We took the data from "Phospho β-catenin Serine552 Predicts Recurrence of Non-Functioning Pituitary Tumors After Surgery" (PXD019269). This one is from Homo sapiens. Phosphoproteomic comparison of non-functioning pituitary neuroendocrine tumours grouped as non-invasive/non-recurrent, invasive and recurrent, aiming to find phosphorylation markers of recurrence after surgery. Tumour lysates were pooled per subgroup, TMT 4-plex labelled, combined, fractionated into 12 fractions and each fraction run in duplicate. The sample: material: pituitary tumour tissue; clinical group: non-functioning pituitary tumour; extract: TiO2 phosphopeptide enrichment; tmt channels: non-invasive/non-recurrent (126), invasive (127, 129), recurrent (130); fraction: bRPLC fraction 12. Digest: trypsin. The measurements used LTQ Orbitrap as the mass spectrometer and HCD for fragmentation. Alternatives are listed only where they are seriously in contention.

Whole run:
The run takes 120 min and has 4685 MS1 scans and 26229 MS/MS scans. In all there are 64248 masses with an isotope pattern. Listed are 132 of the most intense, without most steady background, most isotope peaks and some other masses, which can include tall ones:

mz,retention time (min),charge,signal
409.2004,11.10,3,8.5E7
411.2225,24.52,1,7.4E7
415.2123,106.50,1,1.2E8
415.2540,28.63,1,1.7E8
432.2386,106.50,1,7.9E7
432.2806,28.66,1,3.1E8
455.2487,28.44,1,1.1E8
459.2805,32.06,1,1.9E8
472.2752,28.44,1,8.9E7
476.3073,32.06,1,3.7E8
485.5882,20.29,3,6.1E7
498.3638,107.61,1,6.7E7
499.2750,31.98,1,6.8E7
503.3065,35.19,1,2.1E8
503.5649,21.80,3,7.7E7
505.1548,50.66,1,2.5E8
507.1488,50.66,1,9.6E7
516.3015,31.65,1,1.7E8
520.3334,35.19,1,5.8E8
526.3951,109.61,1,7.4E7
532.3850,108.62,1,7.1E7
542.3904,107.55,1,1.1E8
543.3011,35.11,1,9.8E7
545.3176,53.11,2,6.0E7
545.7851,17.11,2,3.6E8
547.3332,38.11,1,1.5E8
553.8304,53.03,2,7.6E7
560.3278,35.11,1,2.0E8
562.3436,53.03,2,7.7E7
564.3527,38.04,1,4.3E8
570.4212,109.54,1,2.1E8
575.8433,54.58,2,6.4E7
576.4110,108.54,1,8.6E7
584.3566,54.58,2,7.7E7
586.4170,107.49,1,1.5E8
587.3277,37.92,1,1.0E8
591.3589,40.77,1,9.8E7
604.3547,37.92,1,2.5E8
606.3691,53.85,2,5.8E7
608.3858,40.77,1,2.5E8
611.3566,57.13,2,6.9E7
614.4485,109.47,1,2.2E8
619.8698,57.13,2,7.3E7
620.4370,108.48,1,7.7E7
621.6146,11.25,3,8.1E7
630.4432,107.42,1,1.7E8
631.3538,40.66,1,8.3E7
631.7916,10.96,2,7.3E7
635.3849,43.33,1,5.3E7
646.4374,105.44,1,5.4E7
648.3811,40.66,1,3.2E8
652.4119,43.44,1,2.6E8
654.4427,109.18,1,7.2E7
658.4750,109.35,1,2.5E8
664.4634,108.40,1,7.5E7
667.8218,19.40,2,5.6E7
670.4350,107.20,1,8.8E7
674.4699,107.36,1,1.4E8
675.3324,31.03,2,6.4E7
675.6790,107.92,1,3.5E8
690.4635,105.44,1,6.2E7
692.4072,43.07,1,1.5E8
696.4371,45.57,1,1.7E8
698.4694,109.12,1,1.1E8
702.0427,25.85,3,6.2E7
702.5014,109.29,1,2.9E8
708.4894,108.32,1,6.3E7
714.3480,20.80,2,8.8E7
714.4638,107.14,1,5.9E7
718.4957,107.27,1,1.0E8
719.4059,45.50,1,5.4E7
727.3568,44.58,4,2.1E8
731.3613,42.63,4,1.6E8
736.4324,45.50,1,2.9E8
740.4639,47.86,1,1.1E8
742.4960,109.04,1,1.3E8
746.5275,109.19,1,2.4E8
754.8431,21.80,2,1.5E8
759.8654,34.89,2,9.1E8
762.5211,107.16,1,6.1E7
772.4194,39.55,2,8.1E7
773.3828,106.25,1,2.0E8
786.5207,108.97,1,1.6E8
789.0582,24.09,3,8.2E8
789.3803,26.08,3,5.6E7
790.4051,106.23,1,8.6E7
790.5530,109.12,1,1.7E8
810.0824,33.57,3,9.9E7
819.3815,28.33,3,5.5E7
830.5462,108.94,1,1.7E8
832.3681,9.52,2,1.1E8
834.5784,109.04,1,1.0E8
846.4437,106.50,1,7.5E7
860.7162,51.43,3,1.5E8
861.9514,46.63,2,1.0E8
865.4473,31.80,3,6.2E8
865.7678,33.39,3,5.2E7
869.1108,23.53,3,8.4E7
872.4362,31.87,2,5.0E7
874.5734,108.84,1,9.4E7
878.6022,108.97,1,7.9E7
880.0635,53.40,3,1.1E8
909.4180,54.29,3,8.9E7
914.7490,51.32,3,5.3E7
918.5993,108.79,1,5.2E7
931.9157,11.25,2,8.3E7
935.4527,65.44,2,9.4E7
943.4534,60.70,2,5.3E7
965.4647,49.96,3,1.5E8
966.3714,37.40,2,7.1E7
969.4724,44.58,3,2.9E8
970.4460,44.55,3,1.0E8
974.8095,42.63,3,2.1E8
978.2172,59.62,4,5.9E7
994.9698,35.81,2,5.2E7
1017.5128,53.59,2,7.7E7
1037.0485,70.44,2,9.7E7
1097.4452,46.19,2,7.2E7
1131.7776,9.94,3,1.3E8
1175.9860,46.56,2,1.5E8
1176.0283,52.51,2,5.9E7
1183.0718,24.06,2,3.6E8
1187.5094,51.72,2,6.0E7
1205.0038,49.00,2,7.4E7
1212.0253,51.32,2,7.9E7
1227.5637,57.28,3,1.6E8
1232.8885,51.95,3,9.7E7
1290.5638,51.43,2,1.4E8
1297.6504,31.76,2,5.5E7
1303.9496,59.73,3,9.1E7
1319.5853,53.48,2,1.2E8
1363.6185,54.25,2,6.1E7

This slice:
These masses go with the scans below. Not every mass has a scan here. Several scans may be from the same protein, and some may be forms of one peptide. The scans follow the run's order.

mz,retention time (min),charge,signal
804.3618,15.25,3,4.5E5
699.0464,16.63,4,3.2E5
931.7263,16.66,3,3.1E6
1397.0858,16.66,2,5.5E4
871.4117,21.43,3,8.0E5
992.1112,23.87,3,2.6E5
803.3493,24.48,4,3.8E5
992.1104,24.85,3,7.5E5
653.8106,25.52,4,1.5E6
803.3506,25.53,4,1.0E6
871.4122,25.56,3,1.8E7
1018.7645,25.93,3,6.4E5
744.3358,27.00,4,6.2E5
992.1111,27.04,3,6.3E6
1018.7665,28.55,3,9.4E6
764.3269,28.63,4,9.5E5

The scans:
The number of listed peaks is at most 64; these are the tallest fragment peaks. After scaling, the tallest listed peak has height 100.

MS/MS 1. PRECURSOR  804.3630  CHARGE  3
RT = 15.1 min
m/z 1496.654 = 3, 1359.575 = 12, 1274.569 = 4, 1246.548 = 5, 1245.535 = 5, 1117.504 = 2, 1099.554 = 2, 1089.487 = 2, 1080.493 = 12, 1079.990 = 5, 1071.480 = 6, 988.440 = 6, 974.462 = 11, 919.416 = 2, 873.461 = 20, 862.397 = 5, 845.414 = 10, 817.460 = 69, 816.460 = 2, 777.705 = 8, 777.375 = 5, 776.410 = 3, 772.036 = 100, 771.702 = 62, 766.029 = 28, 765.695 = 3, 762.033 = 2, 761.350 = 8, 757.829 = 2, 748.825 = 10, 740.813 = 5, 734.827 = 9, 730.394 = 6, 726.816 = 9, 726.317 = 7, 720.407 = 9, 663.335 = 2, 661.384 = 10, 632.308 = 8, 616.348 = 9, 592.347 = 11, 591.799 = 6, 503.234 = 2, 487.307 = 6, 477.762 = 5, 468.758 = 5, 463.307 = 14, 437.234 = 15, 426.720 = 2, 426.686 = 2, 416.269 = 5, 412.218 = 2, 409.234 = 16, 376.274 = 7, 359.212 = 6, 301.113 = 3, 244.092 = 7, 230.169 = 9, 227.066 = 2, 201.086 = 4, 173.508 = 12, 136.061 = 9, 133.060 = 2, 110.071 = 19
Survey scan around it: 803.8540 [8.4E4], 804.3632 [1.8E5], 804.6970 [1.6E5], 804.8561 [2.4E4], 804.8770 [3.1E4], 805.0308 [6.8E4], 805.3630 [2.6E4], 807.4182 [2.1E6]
Candidates: {"(+229.16)-ESGEETGS(+79.97)QENHPQESK(+229.16)": "near certain"}
From: Secretogranin-1 (CHGB, P05060)
What each peak is: [(772.036, "p-H3PO4+++ iso1"), (817.460, "y5"), (771.702, "p-H3PO4+++"), (110.071, "immonium H"), (409.234, "y5++"), (463.307, "y2"), (1359.575, "b11-H3PO4"), (592.347, "y3"), (748.825, "b12-H3PO4++"), (230.169, "tag ion"), (720.407, "y4"), (761.350, "b5"), (632.308, "b4"), (376.274, "y1"), (244.092, "internal EN"), (988.440, "b8-H3PO4"), (359.212, "b1"), (468.758, "y6-H2O++"), (1246.548, "b10-H3PO4 iso1"), (862.397, "b6"), (1245.535, "b10-H3PO4"), (477.762, "y6++"), (1496.654, "b12-H3PO4"), (919.416, "b7"), (663.335, "y9++")]

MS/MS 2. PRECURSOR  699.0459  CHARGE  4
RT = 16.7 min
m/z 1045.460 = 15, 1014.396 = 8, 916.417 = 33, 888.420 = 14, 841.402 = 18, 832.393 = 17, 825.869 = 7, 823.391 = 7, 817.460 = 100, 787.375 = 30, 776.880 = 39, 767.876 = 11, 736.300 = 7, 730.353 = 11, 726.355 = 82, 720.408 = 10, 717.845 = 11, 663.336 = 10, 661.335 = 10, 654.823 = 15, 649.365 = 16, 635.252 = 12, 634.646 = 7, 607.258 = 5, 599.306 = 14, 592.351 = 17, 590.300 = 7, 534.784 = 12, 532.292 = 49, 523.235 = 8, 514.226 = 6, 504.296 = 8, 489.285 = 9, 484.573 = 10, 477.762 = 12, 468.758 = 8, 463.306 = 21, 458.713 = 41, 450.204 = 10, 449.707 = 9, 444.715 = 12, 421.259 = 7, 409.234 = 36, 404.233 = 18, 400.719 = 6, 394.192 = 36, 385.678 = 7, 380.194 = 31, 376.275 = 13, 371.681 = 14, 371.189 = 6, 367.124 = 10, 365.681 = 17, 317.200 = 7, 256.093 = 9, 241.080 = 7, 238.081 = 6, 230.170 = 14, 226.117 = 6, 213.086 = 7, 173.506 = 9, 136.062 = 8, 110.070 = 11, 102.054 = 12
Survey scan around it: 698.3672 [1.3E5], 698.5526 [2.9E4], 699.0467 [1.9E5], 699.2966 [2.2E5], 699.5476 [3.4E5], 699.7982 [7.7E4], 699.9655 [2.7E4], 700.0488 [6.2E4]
Against scan 1, the neutral mass is about 382.09 Da heavier. Recurring here: that scan's y1, y2, y3, y4, y5, y5++, y6++ and y9++. Shifted by that mass: scan 1's b4 to 1014.396 (b7 here).
Candidates: {"(+229.16)-SSQES(+79.97)GEETGS(+79.97)QENHPQESK(+229.16)": "near certain"}
From: Secretogranin-1 (CHGB, P05060)
What each peak is: [(817.460, "y5"), (726.355, "y11-H3PO4++"), (532.292, "b3"), (776.880, "y12-H3PO4++"), (409.234, "y5++"), (916.417, "b7-H3PO4"), (787.375, "b6-H3PO4"), (463.306, "y2"), (404.233, "b2"), (841.402, "y13-H3PO4++"), (592.351, "y3"), (654.823, "y9-NH3++"), (1045.460, "b8-H3PO4"), (599.306, "y8++"), (230.170, "tag ion"), (376.275, "y1"), (534.784, "y7++"), (102.054, "immonium E"), (477.762, "y6++"), (730.353, "b5-H3PO4"), (110.070, "immonium H"), (663.336, "y9++"), (661.335, "b4"), (720.408, "y4"), (504.296, "a3"), (468.758, "y6-H2O++"), (1014.396, "b7"), (590.300, "y8-H2O++"), (825.869, "y12++"), (317.200, "b1"), (400.719, "y5-NH3++"), (226.117, "internal PQ")]

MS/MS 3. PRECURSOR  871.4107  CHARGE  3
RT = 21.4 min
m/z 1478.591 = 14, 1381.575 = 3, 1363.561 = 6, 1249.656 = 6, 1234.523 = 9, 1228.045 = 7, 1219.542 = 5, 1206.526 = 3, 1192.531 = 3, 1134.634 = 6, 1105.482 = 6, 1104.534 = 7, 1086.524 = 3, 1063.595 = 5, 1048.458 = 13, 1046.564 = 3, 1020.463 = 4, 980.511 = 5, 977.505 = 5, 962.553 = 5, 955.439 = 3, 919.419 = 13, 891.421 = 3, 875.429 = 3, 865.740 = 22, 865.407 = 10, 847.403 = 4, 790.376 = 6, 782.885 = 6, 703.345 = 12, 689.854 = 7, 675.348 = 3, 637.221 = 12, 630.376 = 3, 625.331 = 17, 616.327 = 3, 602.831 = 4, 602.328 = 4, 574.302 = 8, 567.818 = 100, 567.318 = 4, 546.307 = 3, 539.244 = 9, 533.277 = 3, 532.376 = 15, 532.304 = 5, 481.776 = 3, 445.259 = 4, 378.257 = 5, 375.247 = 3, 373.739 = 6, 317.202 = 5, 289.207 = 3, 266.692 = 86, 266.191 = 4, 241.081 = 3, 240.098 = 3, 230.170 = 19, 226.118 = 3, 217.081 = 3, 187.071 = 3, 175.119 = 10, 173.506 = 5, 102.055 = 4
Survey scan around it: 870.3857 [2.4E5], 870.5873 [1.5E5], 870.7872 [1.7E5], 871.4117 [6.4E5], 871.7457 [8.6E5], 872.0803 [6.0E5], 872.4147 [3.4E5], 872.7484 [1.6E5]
Candidates: {"(+229.16)-SQEESEEGEEDATSEVDK(+229.16)R": "near certain"}
From: Secretogranin-1 (CHGB, P05060)
What each peak is: [(567.818, "y8++"), (266.692, "y2++"), (865.740, "p-NH3+++"), (230.170, "tag ion"), (625.331, "y9++"), (532.376, "y2"), (1478.591, "b11"), (919.419, "b6"), (1048.458, "b7"), (703.345, "b4"), (175.119, "y1"), (865.407, "p-H2O+++"), (1234.523, "b9"), (574.302, "b3"), (689.854, "y10++"), (782.885, "y12++"), (790.376, "b5"), (1134.634, "y8"), (373.739, "y4++"), (1105.482, "b8"), (1363.561, "b10"), (1249.656, "y9"), (1063.595, "y7"), (532.304, "y7++"), (317.202, "b1"), (962.553, "y6"), (102.055, "immonium E"), (847.403, "y13++"), (445.259, "b2"), (1020.463, "a7"), (546.307, "a3"), (187.071, "internal EG"), (955.439, "y15++"), (630.376, "y3-NH3"), (481.776, "y6++"), (1206.526, "a9"), (891.421, "a6"), (289.207, "a1"), (217.081, "internal ES"), (616.327, "y9-H2O++"), (675.348, "a4"), (1046.564, "y7-NH3")]

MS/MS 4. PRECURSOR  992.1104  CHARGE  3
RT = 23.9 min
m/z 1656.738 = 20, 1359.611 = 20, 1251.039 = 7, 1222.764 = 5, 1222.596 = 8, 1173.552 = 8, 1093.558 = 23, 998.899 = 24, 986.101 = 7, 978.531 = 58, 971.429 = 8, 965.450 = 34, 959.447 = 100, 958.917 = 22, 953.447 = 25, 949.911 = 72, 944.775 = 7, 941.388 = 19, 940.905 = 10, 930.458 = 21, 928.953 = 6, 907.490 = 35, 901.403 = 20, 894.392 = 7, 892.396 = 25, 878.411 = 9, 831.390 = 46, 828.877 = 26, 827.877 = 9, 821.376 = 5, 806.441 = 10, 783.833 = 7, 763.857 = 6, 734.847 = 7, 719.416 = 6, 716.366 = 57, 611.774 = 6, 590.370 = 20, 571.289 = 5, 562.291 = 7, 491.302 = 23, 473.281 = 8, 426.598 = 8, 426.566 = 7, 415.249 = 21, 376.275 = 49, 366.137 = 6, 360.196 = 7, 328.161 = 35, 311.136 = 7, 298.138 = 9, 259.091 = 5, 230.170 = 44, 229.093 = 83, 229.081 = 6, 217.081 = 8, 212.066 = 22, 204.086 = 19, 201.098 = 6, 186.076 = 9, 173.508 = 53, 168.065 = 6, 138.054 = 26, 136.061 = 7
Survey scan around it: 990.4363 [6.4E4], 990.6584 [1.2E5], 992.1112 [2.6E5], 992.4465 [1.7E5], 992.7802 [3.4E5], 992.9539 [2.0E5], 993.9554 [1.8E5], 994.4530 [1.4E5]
Candidates: {"(+229.16)-GQPRSQEES(+79.97)EEGEEDATSEVDK(+229.16)": "likely", "(+229.16)-GQPRS(+79.97)QEESEEGEEDATSEVDK(+229.16)": "long shot"}
Same sequence; the site is what is uncertain.
From: Secretogranin-1 (CHGB, P05060)
What each peak is (best match): [(959.447, "p-H3PO4+++"), (949.911, "b15-H3PO4++"), (978.531, "y7"), (376.275, "y1"), (230.170, "tag ion"), (907.490, "y6"), (892.396, "b14-H3PO4++"), (998.899, "b15++"), (491.302, "y2"), (1093.558, "y8"), (415.249, "b2"), (590.370, "y3"), (941.388, "b14++"), (806.441, "y5"), (827.877, "b13-H3PO4++"), (217.081, "internal SE"), (1222.596, "y9"), (986.101, "p-H2O+++"), (562.291, "b8-H2O++"), (734.847, "b11-H3PO4++"), (783.833, "b11++"), (1251.039, "b21-H3PO4++"), (719.416, "y4"), (259.091, "internal EE"), (571.289, "b8++")]

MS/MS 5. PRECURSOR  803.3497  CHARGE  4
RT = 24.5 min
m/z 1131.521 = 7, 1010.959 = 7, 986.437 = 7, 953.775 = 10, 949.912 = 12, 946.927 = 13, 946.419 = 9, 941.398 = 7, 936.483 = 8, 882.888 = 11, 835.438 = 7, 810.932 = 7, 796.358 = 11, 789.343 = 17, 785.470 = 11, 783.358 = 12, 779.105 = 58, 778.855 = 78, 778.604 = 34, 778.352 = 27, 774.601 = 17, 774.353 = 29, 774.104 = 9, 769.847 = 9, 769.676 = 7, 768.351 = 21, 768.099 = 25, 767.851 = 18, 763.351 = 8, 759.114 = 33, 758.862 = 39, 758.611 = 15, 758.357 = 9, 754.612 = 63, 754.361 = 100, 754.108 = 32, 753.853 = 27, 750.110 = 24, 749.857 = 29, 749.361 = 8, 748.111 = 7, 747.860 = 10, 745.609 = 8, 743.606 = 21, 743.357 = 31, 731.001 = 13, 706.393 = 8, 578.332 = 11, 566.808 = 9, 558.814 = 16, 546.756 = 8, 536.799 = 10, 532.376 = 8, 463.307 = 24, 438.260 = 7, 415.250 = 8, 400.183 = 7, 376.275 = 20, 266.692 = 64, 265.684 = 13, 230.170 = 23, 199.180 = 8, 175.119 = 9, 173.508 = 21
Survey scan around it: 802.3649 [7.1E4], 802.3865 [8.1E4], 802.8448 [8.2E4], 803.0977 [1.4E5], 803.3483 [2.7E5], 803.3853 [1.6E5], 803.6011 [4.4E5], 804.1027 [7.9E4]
Compared with scan 3, the neutral mass is about 598.16 Da heavier. The peaks in common include that scan's y1, y2 and y2++.
Candidates: {"(+229.16)-GQPRS(+79.97)QEESEEGEEDATS(+79.97)EVDK(+229.16)R": "likely", "(+229.16)-GQPRS(+79.97)QEESEEGEEDAT(+79.97)SEVDK(+229.16)R": "long shot"}
Same sequence; the site is what is uncertain.
From: Secretogranin-1 (CHGB, P05060)
What each peak is (best match): [(778.855, "p-H3PO4++++"), (266.692, "y2++"), (779.105, "p-H3PO4++++ iso1"), (230.170, "tag ion"), (558.814, "y8-H3PO4++"), (949.912, "b15-H3PO4++"), (175.119, "y1"), (763.351, "b12-H3PO4++"), (546.756, "b7++"), (532.376, "y2"), (415.250, "b2"), (438.260, "y5++"), (1010.959, "y16-H3PO4++")]

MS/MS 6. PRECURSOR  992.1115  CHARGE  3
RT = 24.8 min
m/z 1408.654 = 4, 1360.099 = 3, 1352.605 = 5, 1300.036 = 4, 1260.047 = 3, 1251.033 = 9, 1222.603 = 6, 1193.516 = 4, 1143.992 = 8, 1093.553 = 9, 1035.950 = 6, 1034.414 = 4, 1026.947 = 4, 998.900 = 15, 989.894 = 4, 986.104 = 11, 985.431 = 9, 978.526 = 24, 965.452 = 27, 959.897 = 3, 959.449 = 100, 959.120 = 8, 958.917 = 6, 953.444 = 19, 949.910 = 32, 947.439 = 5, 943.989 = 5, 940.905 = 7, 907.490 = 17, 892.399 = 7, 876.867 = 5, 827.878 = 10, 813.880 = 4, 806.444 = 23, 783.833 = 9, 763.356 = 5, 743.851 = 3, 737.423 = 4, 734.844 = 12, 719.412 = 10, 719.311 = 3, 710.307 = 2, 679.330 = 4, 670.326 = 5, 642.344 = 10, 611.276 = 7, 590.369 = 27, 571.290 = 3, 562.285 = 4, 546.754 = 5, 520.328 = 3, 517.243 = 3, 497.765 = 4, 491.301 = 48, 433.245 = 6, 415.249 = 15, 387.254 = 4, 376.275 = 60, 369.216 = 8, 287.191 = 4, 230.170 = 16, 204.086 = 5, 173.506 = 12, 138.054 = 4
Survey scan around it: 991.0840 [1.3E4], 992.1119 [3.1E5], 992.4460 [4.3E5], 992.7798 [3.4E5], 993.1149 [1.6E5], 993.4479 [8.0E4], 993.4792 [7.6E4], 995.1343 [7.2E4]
Candidates: {"(+229.16)-GQPRS(+79.97)QEESEEGEEDATSEVDK(+229.16)": "near certain"}
From: Secretogranin-1 (CHGB, P05060)
What each peak is: [(959.449, "p-H3PO4+++"), (376.275, "y1"), (491.301, "y2"), (949.910, "b15-H3PO4++"), (590.369, "y3"), (978.526, "y7"), (806.444, "y5"), (907.490, "y6"), (230.170, "tag ion"), (415.249, "b2"), (998.900, "b15++"), (734.844, "b11-H3PO4++"), (986.104, "p-H2O+++"), (827.878, "b13-H3PO4++"), (719.412, "y4"), (985.431, "b16-H3PO4++"), (783.833, "b11++"), (1251.033, "b21-H3PO4++"), (1093.553, "y8"), (1143.992, "b19-H3PO4++"), (369.216, "b5-H3PO4++"), (892.399, "b14-H3PO4++"), (611.276, "b8++"), (1035.950, "b17-H3PO4++"), (1222.603, "y9"), (433.245, "b6-H3PO4++"), (546.754, "b7++"), (763.356, "b12-H3PO4++"), (670.326, "b10-H3PO4++"), (876.867, "b13++"), (737.423, "b5-H3PO4"), (1193.516, "b20-H3PO4++"), (562.285, "b8-H3PO4++"), (387.254, "a2"), (497.765, "b7-H3PO4++"), (1034.414, "b16++"), (989.894, "b15-H2O++"), (1300.036, "b21++"), (287.191, "b1"), (1408.654, "y11"), (719.311, "b10++"), (710.307, "b10-H2O++")]

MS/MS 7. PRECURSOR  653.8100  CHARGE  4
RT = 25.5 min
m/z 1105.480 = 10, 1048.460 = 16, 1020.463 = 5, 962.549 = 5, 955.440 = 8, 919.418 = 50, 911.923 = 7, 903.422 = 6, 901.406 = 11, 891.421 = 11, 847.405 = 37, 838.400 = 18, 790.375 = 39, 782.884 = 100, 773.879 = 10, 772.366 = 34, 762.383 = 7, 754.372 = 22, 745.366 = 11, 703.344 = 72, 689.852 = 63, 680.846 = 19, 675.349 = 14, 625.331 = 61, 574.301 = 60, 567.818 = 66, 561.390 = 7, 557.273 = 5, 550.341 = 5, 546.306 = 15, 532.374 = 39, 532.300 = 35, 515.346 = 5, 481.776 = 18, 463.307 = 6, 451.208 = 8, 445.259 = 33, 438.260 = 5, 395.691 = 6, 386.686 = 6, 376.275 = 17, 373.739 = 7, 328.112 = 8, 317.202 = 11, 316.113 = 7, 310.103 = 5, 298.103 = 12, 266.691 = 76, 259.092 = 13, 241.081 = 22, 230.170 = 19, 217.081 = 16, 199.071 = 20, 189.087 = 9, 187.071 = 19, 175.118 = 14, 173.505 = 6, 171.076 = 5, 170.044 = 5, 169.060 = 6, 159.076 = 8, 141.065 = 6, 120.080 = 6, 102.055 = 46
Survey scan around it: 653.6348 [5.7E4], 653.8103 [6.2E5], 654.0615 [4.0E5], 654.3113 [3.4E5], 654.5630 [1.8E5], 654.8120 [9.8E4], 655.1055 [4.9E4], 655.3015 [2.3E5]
Same neutral mass as scan 3, in a different charge state, but 4 min later. Shared peaks include that scan's y6++, y7++, y8++, y9++, y10++, y12++, y13++ and y15++.
Candidates: {"(+229.16)-SQEESEEGEEDATSEVDK(+229.16)R": "near certain"}
From: Secretogranin-1 (CHGB, P05060)
What each peak is: [(782.884, "y12++"), (266.691, "y2++"), (703.344, "b4"), (567.818, "y8++"), (689.852, "y10++"), (625.331, "y9++"), (574.301, "b3"), (919.418, "b6"), (102.055, "immonium E"), (790.375, "b5"), (532.374, "y2"), (847.405, "y13++"), (532.300, "y7++"), (772.366, "b5-H2O"), (445.259, "b2"), (754.372, "y11++"), (241.081, "internal EE-H2O"), (199.071, "internal ES-H2O"), (187.071, "internal EG"), (680.846, "y10-H2O++"), (230.170, "tag ion"), (838.400, "y13-H2O++"), (481.776, "y6++"), (1048.460, "b7"), (217.081, "internal ES"), (546.306, "a3"), (175.118, "y1"), (675.349, "a4"), (259.092, "internal EE"), (298.103, "internal EEG-H2O"), (317.202, "b1"), (891.421, "a6"), (745.366, "y11-H2O++"), (901.406, "b6-H2O"), (1105.480, "b8"), (773.879, "y12-H2O++"), (189.087, "internal TS"), (159.076, "internal EG-CO"), (955.440, "y15++"), (316.113, "internal EEG"), (762.383, "a5"), (911.923, "y14++"), (373.739, "y4++"), (169.060, "internal EG-H2O"), (171.076, "internal TS-H2O"), (557.273, "b3-NH3"), (962.549, "y6"), (1020.463, "a7"), (438.260, "y5++"), (515.346, "y2-NH3")]

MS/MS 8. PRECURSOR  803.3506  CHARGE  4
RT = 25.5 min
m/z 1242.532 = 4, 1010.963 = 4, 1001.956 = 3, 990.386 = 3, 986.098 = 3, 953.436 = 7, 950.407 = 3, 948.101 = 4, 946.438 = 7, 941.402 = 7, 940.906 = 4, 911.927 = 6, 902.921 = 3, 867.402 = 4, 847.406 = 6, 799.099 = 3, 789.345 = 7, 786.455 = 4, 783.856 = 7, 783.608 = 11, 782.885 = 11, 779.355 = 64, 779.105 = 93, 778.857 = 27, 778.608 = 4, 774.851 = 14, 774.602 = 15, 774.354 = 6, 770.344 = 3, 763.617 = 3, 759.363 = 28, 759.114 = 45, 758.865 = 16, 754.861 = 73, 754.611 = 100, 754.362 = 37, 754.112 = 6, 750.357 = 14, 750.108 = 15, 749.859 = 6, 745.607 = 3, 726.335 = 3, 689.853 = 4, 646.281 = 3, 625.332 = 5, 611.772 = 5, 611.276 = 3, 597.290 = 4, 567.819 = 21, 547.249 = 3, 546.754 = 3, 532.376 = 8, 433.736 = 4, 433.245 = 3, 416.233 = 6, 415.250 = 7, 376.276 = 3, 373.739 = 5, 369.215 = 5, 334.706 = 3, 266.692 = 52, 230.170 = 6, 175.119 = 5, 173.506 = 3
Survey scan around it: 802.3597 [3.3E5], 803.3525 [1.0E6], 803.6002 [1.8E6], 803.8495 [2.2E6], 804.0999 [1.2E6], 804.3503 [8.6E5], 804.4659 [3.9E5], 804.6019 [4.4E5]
Relative to scan 6, this peptide measures about 236.06 Da heavier. Shared peaks include scan 6's b2, b7++ and b8++.
Candidates: {"(+229.16)-GQPRS(+79.97)QEES(+79.97)EEGEEDATSEVDK(+229.16)R": "near certain"}
From: Secretogranin-1 (CHGB, P05060)
What each peak is: [(779.105, "p-H3PO4++++ iso1"), (779.355, "p-H3PO4++++ iso2"), (266.692, "y2++"), (778.857, "p-H3PO4++++"), (567.819, "y8++"), (782.885, "y12++"), (532.376, "y2"), (946.438, "b6-NH3"), (415.250, "b2"), (230.170, "tag ion"), (911.927, "y14++"), (847.406, "y13++"), (175.119, "y1"), (369.215, "b5-H3PO4++"), (373.739, "y4++"), (625.332, "y9++"), (1010.963, "y16-H3PO4++"), (689.853, "y10++"), (433.245, "b6-H3PO4++"), (334.706, "b4++"), (546.754, "b7++"), (902.921, "y14-H2O++"), (611.276, "b8++"), (799.099, "p-NH3++++")]

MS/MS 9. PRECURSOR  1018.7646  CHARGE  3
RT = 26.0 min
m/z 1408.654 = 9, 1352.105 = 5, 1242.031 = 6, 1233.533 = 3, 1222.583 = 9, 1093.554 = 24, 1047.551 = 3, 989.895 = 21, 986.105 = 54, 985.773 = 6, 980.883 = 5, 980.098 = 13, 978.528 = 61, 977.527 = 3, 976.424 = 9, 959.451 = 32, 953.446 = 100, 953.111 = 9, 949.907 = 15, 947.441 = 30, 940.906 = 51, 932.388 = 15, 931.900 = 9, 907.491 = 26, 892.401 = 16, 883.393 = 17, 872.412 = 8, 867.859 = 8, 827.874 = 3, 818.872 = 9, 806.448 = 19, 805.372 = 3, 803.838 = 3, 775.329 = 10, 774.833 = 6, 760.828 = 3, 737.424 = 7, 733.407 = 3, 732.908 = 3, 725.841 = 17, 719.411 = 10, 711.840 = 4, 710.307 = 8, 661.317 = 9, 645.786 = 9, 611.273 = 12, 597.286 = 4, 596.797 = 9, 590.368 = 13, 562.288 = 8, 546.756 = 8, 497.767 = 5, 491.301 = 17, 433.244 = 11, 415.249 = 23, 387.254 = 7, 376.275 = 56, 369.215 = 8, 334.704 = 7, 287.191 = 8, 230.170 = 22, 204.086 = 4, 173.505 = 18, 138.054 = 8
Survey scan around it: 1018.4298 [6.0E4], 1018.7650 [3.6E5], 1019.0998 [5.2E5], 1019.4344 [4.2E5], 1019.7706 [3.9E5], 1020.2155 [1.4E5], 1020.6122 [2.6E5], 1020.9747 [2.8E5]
Relative to scan 6, this peptide measures about 79.96 Da heavier. The peaks in common include that scan's y2, y3, y4, y5, y6, y7, y8 and y11.
Candidates: {"(+229.16)-GQPRS(+79.97)QEES(+79.97)EEGEEDATSEVDK(+229.16)": "near certain"}
From: Secretogranin-1 (CHGB, P05060)
What each peak is: [(978.528, "y7"), (376.275, "y1"), (986.105, "p-H3PO4+++"), (907.491, "y6"), (1093.554, "y8"), (415.249, "b2"), (230.170, "tag ion"), (989.895, "b15-H3PO4++"), (806.448, "y5"), (491.301, "y2"), (932.388, "b14-H3PO4++"), (590.368, "y3"), (611.273, "b8++"), (433.244, "b6-H3PO4++"), (719.411, "y4"), (775.329, "b11-H3PO4++ iso1"), (645.786, "b9-H3PO4++"), (1408.654, "y11"), (546.756, "b7++"), (867.859, "b13-H3PO4++"), (287.191, "b1"), (369.215, "b5-H3PO4++"), (710.307, "b10-H3PO4++"), (562.288, "b8-H3PO4++"), (387.254, "a2"), (737.424, "b5-H3PO4"), (334.704, "b4++"), (774.833, "b11-H3PO4++"), (497.767, "b7-H3PO4++")]

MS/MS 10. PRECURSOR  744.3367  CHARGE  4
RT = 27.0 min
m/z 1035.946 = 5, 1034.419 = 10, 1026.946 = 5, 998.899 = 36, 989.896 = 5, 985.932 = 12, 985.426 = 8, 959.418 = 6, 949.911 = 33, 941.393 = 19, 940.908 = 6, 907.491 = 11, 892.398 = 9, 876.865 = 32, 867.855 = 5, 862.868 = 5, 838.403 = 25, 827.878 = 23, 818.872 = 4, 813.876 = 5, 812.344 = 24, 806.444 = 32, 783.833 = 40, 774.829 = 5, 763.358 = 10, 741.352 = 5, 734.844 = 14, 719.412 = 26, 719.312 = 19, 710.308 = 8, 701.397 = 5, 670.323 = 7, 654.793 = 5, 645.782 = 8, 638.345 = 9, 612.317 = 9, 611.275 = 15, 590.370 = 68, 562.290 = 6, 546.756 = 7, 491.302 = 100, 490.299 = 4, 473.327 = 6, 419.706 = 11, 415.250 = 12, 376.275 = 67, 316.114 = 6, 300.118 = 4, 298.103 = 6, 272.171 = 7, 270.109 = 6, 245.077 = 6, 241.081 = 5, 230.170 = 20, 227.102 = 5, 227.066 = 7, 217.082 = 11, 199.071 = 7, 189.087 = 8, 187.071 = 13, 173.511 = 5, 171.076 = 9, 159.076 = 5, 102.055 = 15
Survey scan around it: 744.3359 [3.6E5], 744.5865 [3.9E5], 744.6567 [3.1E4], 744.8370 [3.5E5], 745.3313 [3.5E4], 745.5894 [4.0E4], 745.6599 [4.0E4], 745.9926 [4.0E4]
Same neutral mass as scan 6, at another charge, but 2 min later. The peaks in common include scan 6's b15++, b16++, y1, y2, y3, y4, y5 and y6.
Candidates: {"(+229.16)-GQPRS(+79.97)QEESEEGEEDATSEVDK(+229.16)": "near certain"}
From: Secretogranin-1 (CHGB, P05060)
What each peak is: [(491.302, "y2"), (590.370, "y3"), (376.275, "y1"), (783.833, "b11++"), (998.899, "b15++"), (949.911, "b15-H3PO4++"), (876.865, "b13++"), (806.444, "y5"), (719.412, "y4"), (812.344, "b12++"), (827.878, "b13-H3PO4++"), (230.170, "tag ion"), (719.312, "b10++"), (941.393, "b14++"), (611.275, "b8++"), (102.055, "immonium E"), (734.844, "b11-H3PO4++"), (187.071, "internal EG"), (415.250, "b2"), (985.932, "b16-H3PO4++ iso1"), (907.491, "y6"), (217.082, "internal ES"), (1034.419, "b16++"), (763.358, "b12-H3PO4++"), (892.398, "b14-H3PO4++"), (171.076, "internal TS-H2O"), (189.087, "internal TS"), (710.308, "b10-H2O++"), (645.782, "b9-H2O++"), (985.426, "b16-H3PO4++"), (546.756, "b7++"), (670.323, "b10-H3PO4++"), (199.071, "internal ES-H2O"), (227.066, "internal ED-H2O"), (316.114, "internal EEG"), (562.290, "b8-H3PO4++"), (245.077, "internal ED"), (298.103, "internal EEG-H2O"), (774.829, "b11-H2O++"), (159.076, "internal EG-CO"), (701.397, "y4-H2O"), (989.896, "b15-H2O++"), (867.855, "b13-H2O++"), (654.793, "b9++"), (1035.946, "b17-H3PO4++")]

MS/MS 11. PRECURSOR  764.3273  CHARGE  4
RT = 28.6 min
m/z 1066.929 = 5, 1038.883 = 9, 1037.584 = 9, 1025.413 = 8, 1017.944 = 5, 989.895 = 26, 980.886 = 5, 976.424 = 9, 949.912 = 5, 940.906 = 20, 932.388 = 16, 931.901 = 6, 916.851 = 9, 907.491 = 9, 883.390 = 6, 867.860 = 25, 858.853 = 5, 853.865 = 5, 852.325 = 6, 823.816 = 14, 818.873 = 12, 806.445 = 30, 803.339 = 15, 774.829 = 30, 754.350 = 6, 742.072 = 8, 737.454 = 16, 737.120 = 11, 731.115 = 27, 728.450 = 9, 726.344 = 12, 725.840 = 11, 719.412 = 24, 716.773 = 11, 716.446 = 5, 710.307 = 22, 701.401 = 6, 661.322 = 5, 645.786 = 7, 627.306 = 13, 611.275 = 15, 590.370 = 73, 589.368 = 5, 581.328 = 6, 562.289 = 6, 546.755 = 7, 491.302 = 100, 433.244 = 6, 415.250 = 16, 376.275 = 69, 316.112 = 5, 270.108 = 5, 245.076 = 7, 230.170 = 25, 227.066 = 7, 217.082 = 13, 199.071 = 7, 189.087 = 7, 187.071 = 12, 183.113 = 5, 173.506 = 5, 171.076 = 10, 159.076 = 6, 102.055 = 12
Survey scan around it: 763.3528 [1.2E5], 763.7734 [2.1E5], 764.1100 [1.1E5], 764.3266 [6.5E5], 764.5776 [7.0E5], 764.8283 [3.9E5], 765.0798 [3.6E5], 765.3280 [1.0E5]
The same neutral mass as scan 9, in a different charge state, but 3 min later. The peaks in common include that scan's b7++, b8++, y1, y2, y3, y4, y5 and y6.
Candidates: {"(+229.16)-GQPRS(+79.97)QEES(+79.97)EEGEEDATSEVDK(+229.16)": "near certain"}
From: Secretogranin-1 (CHGB, P05060)
What each peak is: [(491.302, "y2"), (590.370, "y3"), (376.275, "y1"), (774.829, "b11-H3PO4++"), (806.445, "y5"), (989.895, "b15-H3PO4++"), (867.860, "b13-H3PO4++"), (230.170, "tag ion"), (719.412, "y4"), (710.307, "b10-H3PO4++"), (932.388, "b14-H3PO4++"), (415.250, "b2"), (611.275, "b8++"), (803.339, "b12-H3PO4++"), (823.816, "b11++"), (217.082, "internal SE"), (102.055, "immonium E"), (187.071, "internal EG"), (171.076, "internal TS-H2O"), (916.851, "b13++"), (907.491, "y6"), (1038.883, "b15++"), (1025.413, "b16-H3PO4++"), (245.076, "internal ED"), (546.755, "b7++"), (189.087, "internal TS"), (645.786, "b9-H3PO4++"), (227.066, "internal ED-H2O"), (199.071, "internal SE-H2O"), (701.401, "y4-H2O"), (433.244, "b6-H3PO4++"), (852.325, "b12++"), (562.289, "b8-H3PO4++"), (159.076, "internal EG-CO"), (316.112, "internal EEG")]

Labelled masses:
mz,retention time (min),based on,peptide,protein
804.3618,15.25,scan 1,(+229.16)-ESGEETGS(+79.97)QENHPQESK(+229.16),CHGB
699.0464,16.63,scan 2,(+229.16)-SSQES(+79.97)GEETGS(+79.97)QENHPQESK(+229.16),CHGB
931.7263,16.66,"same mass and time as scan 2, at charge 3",(+229.16)-SSQES(+79.97)GEETGS(+79.97)QENHPQESK(+229.16),CHGB
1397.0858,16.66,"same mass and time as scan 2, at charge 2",(+229.16)-SSQES(+79.97)GEETGS(+79.97)QENHPQESK(+229.16),CHGB
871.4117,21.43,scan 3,(+229.16)-SQEESEEGEEDATSEVDK(+229.16)R,CHGB
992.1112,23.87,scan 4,(+229.16)-GQPRSQEES(+79.97)EEGEEDATSEVDK(+229.16) (site uncertain),CHGB
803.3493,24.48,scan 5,(+229.16)-GQPRS(+79.97)QEESEEGEEDATS(+79.97)EVDK(+229.16)R (site uncertain),CHGB
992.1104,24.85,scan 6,(+229.16)-GQPRS(+79.97)QEESEEGEEDATSEVDK(+229.16),CHGB
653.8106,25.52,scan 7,(+229.16)-SQEESEEGEEDATSEVDK(+229.16)R,CHGB
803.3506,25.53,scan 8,(+229.16)-GQPRS(+79.97)QEES(+79.97)EEGEEDATSEVDK(+229.16)R,CHGB
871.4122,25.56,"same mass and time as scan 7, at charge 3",(+229.16)-SQEESEEGEEDATSEVDK(+229.16)R,CHGB
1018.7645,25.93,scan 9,(+229.16)-GQPRS(+79.97)QEES(+79.97)EEGEEDATSEVDK(+229.16),CHGB
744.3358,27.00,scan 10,(+229.16)-GQPRS(+79.97)QEESEEGEEDATSEVDK(+229.16),CHGB
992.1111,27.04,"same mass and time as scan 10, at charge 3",(+229.16)-GQPRS(+79.97)QEESEEGEEDATSEVDK(+229.16),CHGB
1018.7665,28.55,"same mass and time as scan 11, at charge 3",(+229.16)-GQPRS(+79.97)QEES(+79.97)EEGEEDATSEVDK(+229.16),CHGB
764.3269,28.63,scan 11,(+229.16)-GQPRS(+79.97)QEES(+79.97)EEGEEDATSEVDK(+229.16),CHGB

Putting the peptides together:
- Scans 1, 2, 3, 4, 5, 6, 7, 8, 9, 10 and 11: 5 peptides of Secretogranin-1 (CHGB, P05060). These scans cover residues 235-277 of its 677 residues.